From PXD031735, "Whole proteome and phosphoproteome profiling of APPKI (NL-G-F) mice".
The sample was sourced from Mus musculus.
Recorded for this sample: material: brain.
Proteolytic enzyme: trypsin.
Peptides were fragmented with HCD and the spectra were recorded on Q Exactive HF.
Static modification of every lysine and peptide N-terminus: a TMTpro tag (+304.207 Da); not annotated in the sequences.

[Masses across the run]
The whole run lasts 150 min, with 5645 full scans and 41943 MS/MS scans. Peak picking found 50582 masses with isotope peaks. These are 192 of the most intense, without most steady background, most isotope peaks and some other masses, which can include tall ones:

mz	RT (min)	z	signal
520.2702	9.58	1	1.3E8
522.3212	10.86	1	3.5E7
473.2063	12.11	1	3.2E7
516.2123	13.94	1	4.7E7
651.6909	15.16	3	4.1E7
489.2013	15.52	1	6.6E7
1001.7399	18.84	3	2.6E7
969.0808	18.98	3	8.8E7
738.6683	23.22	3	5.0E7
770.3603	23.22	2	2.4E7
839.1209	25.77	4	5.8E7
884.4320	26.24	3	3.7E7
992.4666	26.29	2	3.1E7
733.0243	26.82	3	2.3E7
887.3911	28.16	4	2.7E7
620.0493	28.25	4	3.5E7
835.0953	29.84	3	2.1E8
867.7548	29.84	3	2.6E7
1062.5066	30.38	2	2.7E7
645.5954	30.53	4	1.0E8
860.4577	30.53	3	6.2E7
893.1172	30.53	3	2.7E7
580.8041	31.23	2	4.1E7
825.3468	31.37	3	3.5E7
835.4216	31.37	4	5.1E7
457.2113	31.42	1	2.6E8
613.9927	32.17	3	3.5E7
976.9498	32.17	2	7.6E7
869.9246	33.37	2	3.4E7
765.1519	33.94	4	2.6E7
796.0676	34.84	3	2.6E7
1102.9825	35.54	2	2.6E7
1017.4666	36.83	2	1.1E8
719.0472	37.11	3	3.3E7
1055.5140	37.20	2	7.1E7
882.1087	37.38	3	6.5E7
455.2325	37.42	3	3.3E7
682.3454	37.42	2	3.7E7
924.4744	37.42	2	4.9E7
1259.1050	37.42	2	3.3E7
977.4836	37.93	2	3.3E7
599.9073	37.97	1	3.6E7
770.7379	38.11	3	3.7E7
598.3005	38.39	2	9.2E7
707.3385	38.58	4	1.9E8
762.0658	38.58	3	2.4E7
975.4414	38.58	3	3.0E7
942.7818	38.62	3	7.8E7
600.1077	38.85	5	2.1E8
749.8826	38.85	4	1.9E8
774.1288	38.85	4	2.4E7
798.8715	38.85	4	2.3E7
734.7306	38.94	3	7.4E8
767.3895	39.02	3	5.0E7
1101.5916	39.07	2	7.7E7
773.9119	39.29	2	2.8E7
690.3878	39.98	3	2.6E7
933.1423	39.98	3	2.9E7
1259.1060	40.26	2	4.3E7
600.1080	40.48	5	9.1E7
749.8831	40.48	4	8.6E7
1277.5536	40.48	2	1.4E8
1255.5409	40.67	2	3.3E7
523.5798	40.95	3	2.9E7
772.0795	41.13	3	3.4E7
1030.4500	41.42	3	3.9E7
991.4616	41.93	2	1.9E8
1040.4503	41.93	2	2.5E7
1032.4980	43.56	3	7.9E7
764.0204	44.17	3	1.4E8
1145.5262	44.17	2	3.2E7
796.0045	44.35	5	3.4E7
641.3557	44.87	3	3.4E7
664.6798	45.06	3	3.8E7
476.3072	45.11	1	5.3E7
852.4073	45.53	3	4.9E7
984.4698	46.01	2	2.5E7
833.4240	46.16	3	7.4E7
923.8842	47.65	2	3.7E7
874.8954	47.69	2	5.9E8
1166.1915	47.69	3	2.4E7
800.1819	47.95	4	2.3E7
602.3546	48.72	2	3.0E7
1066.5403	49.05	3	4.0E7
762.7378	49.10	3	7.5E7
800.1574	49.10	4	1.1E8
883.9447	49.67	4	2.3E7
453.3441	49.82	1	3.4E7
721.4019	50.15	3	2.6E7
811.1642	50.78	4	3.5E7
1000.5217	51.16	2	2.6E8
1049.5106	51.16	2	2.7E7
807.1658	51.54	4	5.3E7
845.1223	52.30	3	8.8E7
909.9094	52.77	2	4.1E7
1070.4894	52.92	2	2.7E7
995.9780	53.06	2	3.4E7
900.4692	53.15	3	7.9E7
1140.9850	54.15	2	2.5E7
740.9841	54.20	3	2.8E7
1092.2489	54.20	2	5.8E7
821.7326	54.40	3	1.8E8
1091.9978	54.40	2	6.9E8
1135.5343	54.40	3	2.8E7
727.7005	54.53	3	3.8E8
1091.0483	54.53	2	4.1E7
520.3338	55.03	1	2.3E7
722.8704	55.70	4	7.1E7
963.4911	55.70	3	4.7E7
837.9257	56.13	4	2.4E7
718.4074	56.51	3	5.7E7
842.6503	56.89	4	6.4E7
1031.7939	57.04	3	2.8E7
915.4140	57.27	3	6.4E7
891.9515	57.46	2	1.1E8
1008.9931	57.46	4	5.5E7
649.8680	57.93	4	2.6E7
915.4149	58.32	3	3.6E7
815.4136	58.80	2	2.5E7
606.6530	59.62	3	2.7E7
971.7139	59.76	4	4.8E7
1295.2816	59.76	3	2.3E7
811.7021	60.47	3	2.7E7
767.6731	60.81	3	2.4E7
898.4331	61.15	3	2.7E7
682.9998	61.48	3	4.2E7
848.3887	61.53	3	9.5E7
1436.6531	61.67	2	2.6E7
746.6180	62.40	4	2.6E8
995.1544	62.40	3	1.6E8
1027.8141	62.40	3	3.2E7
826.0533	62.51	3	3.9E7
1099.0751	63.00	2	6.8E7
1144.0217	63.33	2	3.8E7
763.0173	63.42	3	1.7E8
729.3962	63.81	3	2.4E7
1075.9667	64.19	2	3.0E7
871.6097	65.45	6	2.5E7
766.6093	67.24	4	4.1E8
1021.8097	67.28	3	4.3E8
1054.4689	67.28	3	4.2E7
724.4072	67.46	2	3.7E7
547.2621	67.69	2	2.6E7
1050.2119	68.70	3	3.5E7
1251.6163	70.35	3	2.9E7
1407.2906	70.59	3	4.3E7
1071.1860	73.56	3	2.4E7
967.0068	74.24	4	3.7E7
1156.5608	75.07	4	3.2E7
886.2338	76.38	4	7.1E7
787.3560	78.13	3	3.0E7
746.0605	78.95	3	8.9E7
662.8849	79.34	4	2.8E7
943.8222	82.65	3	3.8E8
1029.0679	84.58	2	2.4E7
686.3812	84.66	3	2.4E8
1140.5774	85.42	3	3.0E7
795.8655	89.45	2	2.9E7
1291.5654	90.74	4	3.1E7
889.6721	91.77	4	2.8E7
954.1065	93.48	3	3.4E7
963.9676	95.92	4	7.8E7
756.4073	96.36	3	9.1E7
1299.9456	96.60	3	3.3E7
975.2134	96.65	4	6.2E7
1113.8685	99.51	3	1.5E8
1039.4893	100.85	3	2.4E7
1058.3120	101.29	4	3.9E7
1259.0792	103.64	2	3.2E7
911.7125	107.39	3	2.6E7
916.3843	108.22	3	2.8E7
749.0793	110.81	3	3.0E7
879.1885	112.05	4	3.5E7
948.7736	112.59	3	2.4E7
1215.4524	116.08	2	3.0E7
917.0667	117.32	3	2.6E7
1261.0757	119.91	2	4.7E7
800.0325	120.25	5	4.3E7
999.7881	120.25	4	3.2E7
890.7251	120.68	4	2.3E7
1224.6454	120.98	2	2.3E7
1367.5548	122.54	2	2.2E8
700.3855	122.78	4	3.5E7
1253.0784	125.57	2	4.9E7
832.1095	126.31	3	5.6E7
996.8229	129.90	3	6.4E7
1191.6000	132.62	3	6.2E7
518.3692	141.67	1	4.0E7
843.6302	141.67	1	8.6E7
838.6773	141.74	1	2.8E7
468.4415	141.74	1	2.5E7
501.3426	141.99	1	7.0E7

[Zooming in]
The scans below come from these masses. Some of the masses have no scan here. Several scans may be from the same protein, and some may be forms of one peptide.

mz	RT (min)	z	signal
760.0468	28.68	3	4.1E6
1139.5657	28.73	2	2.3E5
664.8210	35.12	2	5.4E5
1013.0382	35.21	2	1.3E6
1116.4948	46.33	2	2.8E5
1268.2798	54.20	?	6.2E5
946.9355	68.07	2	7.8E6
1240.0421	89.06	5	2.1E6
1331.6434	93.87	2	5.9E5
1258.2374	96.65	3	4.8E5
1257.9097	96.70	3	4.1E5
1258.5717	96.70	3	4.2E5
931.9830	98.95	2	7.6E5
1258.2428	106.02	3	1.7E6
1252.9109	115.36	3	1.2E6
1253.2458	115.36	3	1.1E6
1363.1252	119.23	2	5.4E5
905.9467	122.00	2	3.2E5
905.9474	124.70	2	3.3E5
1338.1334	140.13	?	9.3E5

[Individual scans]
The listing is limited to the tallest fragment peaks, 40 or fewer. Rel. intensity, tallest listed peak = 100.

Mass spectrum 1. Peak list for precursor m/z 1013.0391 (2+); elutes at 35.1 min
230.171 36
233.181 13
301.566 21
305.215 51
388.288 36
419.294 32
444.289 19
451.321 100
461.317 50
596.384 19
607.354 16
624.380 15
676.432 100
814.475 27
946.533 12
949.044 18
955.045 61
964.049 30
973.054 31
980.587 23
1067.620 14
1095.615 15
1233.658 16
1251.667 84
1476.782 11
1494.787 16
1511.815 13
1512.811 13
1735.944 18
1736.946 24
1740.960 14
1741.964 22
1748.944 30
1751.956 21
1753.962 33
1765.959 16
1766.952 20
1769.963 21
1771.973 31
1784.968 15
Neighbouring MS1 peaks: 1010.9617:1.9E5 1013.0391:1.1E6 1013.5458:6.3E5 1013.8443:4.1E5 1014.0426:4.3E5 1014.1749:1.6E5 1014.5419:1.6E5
Leading candidate: RYPSSISSS[+79.9663]PQK
Est. probability: 0.80
Other possibilities: RYPSSISS[+79.9663]SPQK 0.05
Localization is not certain.
Annotation, taking the likeliest candidate:
305.215 → intact tag
451.321 → y1+
461.317 → b1+
596.384 → a2+
607.354 → b2-NH3+
624.380 → b2+
676.432 → y3+
964.049 → precursor-H3PO4++
1067.620 → a7+
1095.615 → b7+
1251.667 → b9-H3PO4+
1476.782 → b11-H3PO4+

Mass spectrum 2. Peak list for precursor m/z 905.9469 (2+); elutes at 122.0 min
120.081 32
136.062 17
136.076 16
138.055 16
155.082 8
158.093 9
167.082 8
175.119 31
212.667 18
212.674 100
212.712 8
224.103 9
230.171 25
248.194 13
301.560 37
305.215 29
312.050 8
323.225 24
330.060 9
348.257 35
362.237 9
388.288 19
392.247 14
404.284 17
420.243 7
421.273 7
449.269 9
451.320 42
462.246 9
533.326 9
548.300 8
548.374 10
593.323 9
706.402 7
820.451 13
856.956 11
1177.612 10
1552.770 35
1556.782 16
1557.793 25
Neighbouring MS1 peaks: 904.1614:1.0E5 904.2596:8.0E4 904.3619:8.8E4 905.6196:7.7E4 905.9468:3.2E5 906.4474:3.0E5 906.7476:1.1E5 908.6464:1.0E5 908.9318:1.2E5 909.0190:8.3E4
Leading candidate: GSSGLNLGNFFAS[+79.9663]R
Est. probability: 0.99
Annotation:
120.081 → immonium F
158.093 → y1-NH3+
175.119 → y1+
305.215 → intact tag
362.237 → b1+
421.273 → a2+
449.269 → b2+
462.246 → y4-H3PO4+
593.323 → b4+
706.402 → b5+
820.451 → b6+
856.956 → precursor-H3PO4++
1177.612 → y11-H3PO4+

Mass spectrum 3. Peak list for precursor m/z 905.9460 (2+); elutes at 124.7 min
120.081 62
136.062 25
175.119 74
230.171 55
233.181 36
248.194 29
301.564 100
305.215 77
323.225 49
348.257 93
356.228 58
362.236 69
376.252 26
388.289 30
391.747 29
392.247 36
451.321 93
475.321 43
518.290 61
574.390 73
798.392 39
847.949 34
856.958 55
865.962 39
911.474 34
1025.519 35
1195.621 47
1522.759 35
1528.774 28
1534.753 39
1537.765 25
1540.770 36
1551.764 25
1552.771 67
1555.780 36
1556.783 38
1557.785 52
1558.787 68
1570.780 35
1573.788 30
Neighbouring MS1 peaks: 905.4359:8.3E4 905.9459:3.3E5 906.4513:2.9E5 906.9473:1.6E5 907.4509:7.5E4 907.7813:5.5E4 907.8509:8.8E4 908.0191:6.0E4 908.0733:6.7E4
Leading candidate: GSS[+79.9663]GLNLGNFFASR
Est. probability: 0.80
Other possibilities: GS[+79.9663]SGLNLGNFFASR 0.10
Localization is not certain.
Annotation, taking the likeliest candidate:
120.081 → immonium F
175.119 → y1+
305.215 → intact tag
362.236 → b1+
518.290 → b3-H3PO4+
798.392 → y7+
856.958 → precursor-H3PO4++
911.474 → y8+
1025.519 → y9+
1195.621 → y11+

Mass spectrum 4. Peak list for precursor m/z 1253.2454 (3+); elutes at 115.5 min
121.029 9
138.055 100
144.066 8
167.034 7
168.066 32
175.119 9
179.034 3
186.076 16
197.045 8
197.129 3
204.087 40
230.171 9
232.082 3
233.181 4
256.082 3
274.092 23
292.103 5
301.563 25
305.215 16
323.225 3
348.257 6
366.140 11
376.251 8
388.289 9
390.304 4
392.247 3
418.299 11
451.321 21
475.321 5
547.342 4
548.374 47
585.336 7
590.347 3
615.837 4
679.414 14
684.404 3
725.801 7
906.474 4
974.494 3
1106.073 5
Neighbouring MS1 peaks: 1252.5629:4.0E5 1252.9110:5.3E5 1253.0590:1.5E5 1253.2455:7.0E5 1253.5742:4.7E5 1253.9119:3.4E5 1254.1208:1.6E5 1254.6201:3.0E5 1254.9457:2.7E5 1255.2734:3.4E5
Leading candidate: LEETEVRS[+79.9663]VASNQSEMEYS[+79.9663]SLQDMPK via the M+2 peak
Est. probability: 0.15
Other possibilities: LEETEVRS[+79.9663]VASNQSEMEYSS[+79.9663]LQDMPK via the M+2 peak 0.15; LEETEVRS[+79.9663]VASNQS[+79.9663]EMEYSSLQDMPK via the M+2 peak 0.10; LEETEVRS[+79.9663]VAS[+79.9663]NQSEMEYSSLQDMPK via the M+2 peak 0.10
Localization is not certain.
Annotation, taking the likeliest candidate:
305.215 → intact tag
390.304 → a1+
418.299 → b1+
451.321 → y1+
547.342 → b2+
548.374 → y2+
615.837 → b8-H3PO4++
679.414 → y3+
906.474 → b5+

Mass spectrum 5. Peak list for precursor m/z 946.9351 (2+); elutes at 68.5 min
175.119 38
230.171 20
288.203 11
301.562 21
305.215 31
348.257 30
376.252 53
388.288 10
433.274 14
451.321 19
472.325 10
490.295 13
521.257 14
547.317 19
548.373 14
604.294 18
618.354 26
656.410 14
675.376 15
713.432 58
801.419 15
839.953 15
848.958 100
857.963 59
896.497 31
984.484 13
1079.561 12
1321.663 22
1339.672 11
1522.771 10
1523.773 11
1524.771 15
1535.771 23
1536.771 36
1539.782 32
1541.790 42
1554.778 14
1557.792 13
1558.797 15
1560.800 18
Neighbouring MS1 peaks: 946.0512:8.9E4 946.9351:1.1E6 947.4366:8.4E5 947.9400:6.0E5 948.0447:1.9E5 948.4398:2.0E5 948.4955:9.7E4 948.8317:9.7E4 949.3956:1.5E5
Leading candidate: AGGGAGGS[+79.9663]GGS[+79.9663]GPSAILR
Est. probability: 0.98
Annotation:
175.119 → y1+
288.203 → y2+
305.215 → intact tag
348.257 → a1+
376.252 → b1+
433.274 → b2+
472.325 → y4+
490.295 → b3+
547.317 → b4+
618.354 → b5+
656.410 → y6+
675.376 → b6+
713.432 → y7+
801.419 → b8-H3PO4+
896.497 → y10-H3PO4+

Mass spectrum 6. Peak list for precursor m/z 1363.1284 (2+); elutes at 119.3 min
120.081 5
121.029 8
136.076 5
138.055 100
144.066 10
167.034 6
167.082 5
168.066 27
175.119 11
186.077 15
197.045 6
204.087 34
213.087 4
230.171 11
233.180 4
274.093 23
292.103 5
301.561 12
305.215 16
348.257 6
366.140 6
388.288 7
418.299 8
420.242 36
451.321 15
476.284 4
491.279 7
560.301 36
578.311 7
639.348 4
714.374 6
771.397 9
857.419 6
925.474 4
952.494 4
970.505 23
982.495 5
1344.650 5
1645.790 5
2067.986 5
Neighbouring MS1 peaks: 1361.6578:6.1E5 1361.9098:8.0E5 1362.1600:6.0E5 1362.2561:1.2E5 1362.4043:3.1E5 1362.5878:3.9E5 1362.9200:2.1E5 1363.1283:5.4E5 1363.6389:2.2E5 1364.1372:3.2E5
Leading candidate: DAS[+79.9663]PGGPGGPGFASTDISMYTLSR
Est. probability: 0.99
Annotation:
120.081 → immonium F
136.076 → immonium Y
175.119 → y1+
305.215 → intact tag
420.242 → b1+
476.284 → y4+
491.279 → b2+
560.301 → b3-H3PO4+
639.348 → y5+
714.374 → b5-H3PO4+
771.397 → b6-H3PO4+
857.419 → y7+
925.474 → b8-H3PO4+
952.494 → y8-H2O+
970.505 → y8+
982.495 → b9-H3PO4+
1344.650 → y12+
1645.790 → y15+
2067.986 → y21+

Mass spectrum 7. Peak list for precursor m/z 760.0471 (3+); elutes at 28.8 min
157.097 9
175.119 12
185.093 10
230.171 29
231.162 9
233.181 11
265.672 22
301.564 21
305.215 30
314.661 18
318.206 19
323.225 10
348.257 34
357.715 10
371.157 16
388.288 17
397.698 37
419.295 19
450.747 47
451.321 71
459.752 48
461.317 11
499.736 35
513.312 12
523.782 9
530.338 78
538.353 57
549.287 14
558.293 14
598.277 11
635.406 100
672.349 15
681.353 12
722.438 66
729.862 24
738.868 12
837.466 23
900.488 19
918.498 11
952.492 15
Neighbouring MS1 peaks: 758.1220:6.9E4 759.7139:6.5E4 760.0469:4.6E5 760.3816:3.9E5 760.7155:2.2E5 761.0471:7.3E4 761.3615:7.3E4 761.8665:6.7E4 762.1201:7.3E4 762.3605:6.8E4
Leading candidate: RS[+79.9663]PSADQSLDDSPSK
Est. probability: 0.99
Annotation:
157.097 → int(PS-CO)
185.093 → int(PS)
231.162 → b1++
265.672 → b2-H3PO4++
305.215 → intact tag
314.661 → b2++
318.206 → y3++
357.715 → b4-H3PO4++
371.157 → int(PSAD)
397.698 → b4-H2O++
450.747 → b6-H3PO4++
451.321 → y1+
461.317 → b1+
499.736 → b6++
530.338 → b2-H3PO4+
538.353 → y2+
558.293 → b8-H3PO4++
598.277 → b8-H2O++
635.406 → y3+
672.349 → b10-H3PO4++
722.438 → y4+
729.862 → b11-H3PO4++
837.466 → y5+
900.488 → b6-H3PO4+
952.492 → y6+

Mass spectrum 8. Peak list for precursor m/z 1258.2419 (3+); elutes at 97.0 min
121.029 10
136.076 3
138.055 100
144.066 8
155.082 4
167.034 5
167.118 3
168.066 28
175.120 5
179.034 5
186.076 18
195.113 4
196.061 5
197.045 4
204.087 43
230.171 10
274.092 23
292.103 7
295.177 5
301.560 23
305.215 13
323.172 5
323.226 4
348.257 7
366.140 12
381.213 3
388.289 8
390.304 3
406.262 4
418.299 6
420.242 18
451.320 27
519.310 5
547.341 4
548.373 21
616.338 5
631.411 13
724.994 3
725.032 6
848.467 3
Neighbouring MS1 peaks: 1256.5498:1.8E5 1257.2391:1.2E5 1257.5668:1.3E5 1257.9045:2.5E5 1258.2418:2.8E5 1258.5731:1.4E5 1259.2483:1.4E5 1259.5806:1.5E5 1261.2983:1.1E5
Leading candidate: unidentified

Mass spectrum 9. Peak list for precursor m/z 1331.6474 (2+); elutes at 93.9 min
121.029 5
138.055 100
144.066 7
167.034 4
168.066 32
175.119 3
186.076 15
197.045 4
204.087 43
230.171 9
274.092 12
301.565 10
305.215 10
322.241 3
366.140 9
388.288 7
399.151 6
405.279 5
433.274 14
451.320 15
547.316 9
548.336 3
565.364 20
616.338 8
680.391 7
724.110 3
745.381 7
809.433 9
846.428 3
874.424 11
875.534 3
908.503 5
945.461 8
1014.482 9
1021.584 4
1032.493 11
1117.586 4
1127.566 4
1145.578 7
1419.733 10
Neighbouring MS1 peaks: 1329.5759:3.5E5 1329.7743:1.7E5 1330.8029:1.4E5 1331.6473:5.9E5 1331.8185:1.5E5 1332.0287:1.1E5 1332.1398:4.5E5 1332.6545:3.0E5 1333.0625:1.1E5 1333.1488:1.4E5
Leading candidate: QNS[+79.9663]EEASLPGEDIVEDNK
Est. probability: 0.99
Annotation:
305.215 → intact tag
399.151 → int(PGED)
405.279 → a1+
433.274 → b1+
451.320 → y1+
547.316 → b2+
548.336 → y2-NH3+
565.364 → y2+
616.338 → b3-H3PO4+
680.391 → y3+
745.381 → b4-H3PO4+
809.433 → y4+
874.424 → b5-H3PO4+
908.503 → y5+
945.461 → b6-H3PO4+
1021.584 → y6+
1032.493 → b7-H3PO4+
1145.578 → b8-H3PO4+
1419.733 → y10+

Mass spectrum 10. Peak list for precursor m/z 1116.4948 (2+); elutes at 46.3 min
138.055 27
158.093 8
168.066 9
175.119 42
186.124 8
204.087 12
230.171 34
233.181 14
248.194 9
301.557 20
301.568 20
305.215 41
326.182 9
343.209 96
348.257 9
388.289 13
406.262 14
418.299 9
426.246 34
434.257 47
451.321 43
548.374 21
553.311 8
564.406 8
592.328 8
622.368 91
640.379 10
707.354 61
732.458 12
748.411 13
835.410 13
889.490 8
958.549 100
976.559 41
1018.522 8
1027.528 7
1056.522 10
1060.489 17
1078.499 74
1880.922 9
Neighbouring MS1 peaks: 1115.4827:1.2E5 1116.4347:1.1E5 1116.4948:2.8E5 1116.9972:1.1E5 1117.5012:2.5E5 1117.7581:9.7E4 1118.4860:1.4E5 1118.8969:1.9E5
Leading candidate: EGTDQQDPIGS[+79.9663]PVT[+79.9663]PAR
Est. probability: 0.90
Annotation:
158.093 → y1-NH3+
175.119 → y1+
305.215 → intact tag
326.182 → y3-NH3+
343.209 → y3+
406.262 → a1+
426.246 → y4-H3PO4+
434.257 → b1+
592.328 → b3+
622.368 → y6-H3PO4+
707.354 → b4+
835.410 → b5+
1056.522 → y10-H3PO4+
1060.489 → b7-H2O+
1078.499 → b7+

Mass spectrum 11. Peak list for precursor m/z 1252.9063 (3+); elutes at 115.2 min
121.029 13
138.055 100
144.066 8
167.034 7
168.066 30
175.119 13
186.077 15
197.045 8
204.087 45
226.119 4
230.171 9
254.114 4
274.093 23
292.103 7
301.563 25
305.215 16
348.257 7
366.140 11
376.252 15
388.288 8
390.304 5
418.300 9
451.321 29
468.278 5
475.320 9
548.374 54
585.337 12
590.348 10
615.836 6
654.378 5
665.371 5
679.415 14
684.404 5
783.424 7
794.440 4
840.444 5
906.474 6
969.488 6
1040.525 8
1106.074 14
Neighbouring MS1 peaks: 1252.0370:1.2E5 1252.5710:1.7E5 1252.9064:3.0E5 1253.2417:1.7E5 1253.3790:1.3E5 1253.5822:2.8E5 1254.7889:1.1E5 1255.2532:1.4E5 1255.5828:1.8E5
Leading candidate: LEETEVRS[+79.9663]VASNQSEMEYSS[+79.9663]LQDMPK via the M+1 peak
Est. probability: 0.25
Other possibilities: LEETEVRS[+79.9663]VASNQSEMEYS[+79.9663]SLQDMPK via the M+1 peak 0.25; LEETEVRS[+79.9663]VASNQS[+79.9663]EMEYSSLQDMPK via the M+1 peak 0.10; LEETEVRS[+79.9663]VAS[+79.9663]NQSEMEYSSLQDMPK via the M+1 peak 0.10
Localization is not certain.
Annotation, taking the likeliest candidate:
305.215 → intact tag
390.304 → a1+
418.300 → b1+
451.321 → y1+
548.374 → y2+
615.836 → b8-H3PO4++
665.371 → b9-H3PO4++
679.415 → y3+
794.440 → y4+
906.474 → b5+

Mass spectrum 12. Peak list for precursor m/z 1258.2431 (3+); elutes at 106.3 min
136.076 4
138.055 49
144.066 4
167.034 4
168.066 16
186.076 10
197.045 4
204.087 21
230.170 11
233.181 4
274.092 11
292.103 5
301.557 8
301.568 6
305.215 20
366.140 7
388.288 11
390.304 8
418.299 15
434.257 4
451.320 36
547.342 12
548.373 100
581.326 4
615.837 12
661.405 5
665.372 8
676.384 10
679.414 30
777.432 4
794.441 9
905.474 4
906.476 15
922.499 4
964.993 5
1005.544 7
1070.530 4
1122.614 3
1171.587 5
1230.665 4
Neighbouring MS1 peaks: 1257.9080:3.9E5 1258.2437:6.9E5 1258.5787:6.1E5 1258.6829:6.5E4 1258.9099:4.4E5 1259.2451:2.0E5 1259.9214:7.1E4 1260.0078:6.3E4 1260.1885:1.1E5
Leading candidate: LEETEVRS[+79.9663]VASNQSEM[+15.9949]EYS[+79.9663]SLQDMPK via the M+1 peak
Est. probability: 0.35
Other possibilities: LEETEVRS[+79.9663]VASNQS[+79.9663]EM[+15.9949]EYSSLQDMPK via the M+1 peak 0.25; LEETEVRS[+79.9663]VAS[+79.9663]NQSEM[+15.9949]EYSSLQDMPK via the M+1 peak 0.20; LEETEVRS[+79.9663]VASNQSEM[+15.9949]EY[+79.9663]SSLQDMPK via the M+1 peak 0.10
Localization is not certain.
Annotation, taking the likeliest candidate:
136.076 → immonium Y
305.215 → intact tag
390.304 → a1+
418.299 → b1+
451.320 → y1+
547.342 → b2+
548.373 → y2+
581.326 → b7++
615.837 → b8-H3PO4++
661.405 → y3-H2O+
665.372 → b9-H3PO4++
676.384 → b3+
679.414 → y3+
777.432 → b4+
794.441 → y4+
905.474 → y5-NH3+
906.476 → b5+
922.499 → y5+
1005.544 → b6+
1122.614 → y7+
1230.665 → b8-H3PO4+

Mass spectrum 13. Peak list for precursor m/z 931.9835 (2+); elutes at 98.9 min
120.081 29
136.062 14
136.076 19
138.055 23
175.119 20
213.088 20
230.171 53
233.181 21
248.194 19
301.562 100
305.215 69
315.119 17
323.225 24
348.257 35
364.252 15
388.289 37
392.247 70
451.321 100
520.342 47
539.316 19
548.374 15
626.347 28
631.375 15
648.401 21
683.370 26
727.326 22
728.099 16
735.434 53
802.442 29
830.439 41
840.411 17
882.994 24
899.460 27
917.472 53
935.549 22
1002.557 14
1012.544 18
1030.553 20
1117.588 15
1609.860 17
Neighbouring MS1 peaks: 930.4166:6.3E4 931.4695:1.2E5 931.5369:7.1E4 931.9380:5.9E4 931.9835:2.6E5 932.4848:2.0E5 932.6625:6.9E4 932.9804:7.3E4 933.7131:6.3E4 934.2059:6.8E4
Leading candidate: SFSGFSISQS[+79.9663]K
Est. probability: 0.99
Annotation:
120.081 → immonium F
305.215 → intact tag
364.252 → a1+
392.247 → b1+
451.321 → y1+
520.342 → y2-H3PO4+
539.316 → b2+
626.347 → b3+
648.401 → y3-H3PO4+
683.370 → b4+
735.434 → y4-H3PO4+
802.442 → a5+
830.439 → b5+
882.994 → precursor-H3PO4++
899.460 → b6-H2O+
917.472 → b6+
935.549 → y6-H3PO4+
1002.557 → a7+
1012.544 → b7-H2O+
1030.553 → b7+
1117.588 → b8+

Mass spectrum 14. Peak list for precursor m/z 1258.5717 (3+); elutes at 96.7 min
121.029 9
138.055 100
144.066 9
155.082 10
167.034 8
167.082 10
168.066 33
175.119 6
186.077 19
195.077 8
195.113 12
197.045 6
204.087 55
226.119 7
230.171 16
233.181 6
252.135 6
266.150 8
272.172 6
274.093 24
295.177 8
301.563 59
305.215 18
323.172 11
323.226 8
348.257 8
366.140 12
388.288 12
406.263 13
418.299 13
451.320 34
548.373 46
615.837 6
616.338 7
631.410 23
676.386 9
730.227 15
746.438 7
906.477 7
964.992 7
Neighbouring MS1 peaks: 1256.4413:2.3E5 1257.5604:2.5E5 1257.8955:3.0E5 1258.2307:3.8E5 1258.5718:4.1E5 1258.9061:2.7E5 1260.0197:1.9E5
Leading candidate: LEETEVRS[+79.9663]VASNQSEMEYSS[+79.9663]LQDM[+15.9949]PK via the M+2 peak
Est. probability: 0.10
Other possibilities: LEETEVRS[+79.9663]VASNQSEMEYS[+79.9663]SLQDM[+15.9949]PK via the M+2 peak 0.10; LEETEVRS[+79.9663]VASNQS[+79.9663]EMEYSSLQDM[+15.9949]PK via the M+2 peak 0.05
Localization is not certain.
Annotation, taking the likeliest candidate:
305.215 → intact tag
418.299 → b1+
451.320 → y1+
548.373 → y2+
615.837 → b8-H3PO4++
616.338 → b8-H3PO4++ isotope
631.410 → y3-CH4SO+
676.386 → b3+
746.438 → y4-CH4SO+
906.477 → b5+

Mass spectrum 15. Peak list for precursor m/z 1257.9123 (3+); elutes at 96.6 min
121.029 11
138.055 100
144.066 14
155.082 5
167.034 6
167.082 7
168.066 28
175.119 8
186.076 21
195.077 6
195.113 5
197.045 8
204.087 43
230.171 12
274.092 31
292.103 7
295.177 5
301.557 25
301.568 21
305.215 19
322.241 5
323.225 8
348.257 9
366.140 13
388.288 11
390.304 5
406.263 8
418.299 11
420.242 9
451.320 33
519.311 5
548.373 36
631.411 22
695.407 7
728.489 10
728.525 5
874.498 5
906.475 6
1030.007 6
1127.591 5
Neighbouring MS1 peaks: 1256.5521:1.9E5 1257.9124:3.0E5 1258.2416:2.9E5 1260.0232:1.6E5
Leading candidate: no reliable match

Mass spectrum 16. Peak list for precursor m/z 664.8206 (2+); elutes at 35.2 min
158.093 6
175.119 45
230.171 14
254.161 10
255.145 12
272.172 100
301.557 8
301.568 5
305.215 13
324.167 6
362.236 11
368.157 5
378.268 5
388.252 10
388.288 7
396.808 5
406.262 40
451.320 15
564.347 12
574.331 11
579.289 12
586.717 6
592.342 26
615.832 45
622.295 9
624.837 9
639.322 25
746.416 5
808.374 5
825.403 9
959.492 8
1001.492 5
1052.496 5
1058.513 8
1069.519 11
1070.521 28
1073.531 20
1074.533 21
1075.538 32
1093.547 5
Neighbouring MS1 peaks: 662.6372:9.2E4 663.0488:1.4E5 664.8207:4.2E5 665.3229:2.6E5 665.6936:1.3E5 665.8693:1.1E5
Leading candidate: TWPGSGS[+79.9663]PR
Est. probability: 0.90
Other possibilities: TWPGS[+79.9663]GSPR 0.05
Localization is not certain.
Annotation, taking the likeliest candidate:
158.093 → y1-NH3+
175.119 → y1+
254.161 → y2-H2O+
255.145 → y2-NH3+
272.172 → y2+
305.215 → intact tag
378.268 → a1+
406.262 → b1+
564.347 → a2+
574.331 → b2-H2O+
592.342 → b2+
615.832 → precursor-H3PO4++
639.322 → y7-H3PO4+
746.416 → b4+
825.403 → y8-H3PO4+
959.492 → b7-H3PO4+

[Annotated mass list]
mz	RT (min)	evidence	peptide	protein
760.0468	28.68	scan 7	RS[+79.9663]PSADQSLDDSPSK	Kcnq2 (or a close relative)
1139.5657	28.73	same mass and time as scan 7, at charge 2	RS[+79.9663]PSADQSLDDSPSK	Kcnq2 (or a close relative)
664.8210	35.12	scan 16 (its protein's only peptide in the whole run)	TWPGSGS[+79.9663]PR (site uncertain)	Dgkq (rests on one peptide)
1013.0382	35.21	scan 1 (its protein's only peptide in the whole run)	RYPSSISSS[+79.9663]PQK (site uncertain)	Ubap2l (rests on one peptide)
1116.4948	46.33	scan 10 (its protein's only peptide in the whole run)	EGTDQQDPIGS[+79.9663]PVT[+79.9663]PAR	Lrrc75a (rests on one peptide)
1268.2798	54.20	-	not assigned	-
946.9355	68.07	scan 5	AGGGAGGS[+79.9663]GGS[+79.9663]GPSAILR	Cacng8
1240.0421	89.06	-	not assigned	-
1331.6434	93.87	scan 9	QNS[+79.9663]EEASLPGEDIVEDNK	Kcnq2 (or a close relative)
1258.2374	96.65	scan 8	not assigned	-
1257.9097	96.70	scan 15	not assigned	-
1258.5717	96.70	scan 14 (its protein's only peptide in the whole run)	LEETEVRS[+79.9663]VASNQSEMEYSS[+79.9663]LQDM[+15.9949]PK via the M+2 peak (only a guess)	Ccar2, if the peptide is right (rests on one peptide)
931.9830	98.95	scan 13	SFSGFSISQS[+79.9663]K	Kcnq2 (or a close relative)
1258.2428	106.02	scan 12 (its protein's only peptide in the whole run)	LEETEVRS[+79.9663]VASNQSEM[+15.9949]EYS[+79.9663]SLQDMPK via the M+1 peak (site uncertain)	Ccar2 (rests on one peptide)
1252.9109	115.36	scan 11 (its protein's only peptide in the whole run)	LEETEVRS[+79.9663]VASNQSEMEYSS[+79.9663]LQDMPK via the M+1 peak (only a guess)	Ccar2, if the peptide is right (rests on one peptide)
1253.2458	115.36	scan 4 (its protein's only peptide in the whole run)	LEETEVRS[+79.9663]VASNQSEMEYS[+79.9663]SLQDMPK via the M+2 peak (only a guess)	Ccar2, if the peptide is right (rests on one peptide)
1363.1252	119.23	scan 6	DAS[+79.9663]PGGPGGPGFASTDISMYTLSR	Cacng8
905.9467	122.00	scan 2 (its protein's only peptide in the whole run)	GSSGLNLGNFFAS[+79.9663]R	Pam (rests on one peptide)
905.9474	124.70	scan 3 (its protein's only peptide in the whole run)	GSS[+79.9663]GLNLGNFFASR (site uncertain)	Pam (rests on one peptide)
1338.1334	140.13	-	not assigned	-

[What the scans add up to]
- Scans 5 and 6: 2 peptides of Voltage-dependent calcium channel gamma-8 subunit (Cacng8, Q8VHW2). These scans cover residues 244-261 and 288-311 of its 423 residues.
- Scans 7, 9 and 13: 3 peptides of Isoform 12 of Potassium voltage-gated channel subfamily KQT member 2 (Kcnq2, Q9Z351-12). These scans cover residues 465-479, 505-522 and 799-809 of its 870 residues. Each could also come from a close relative.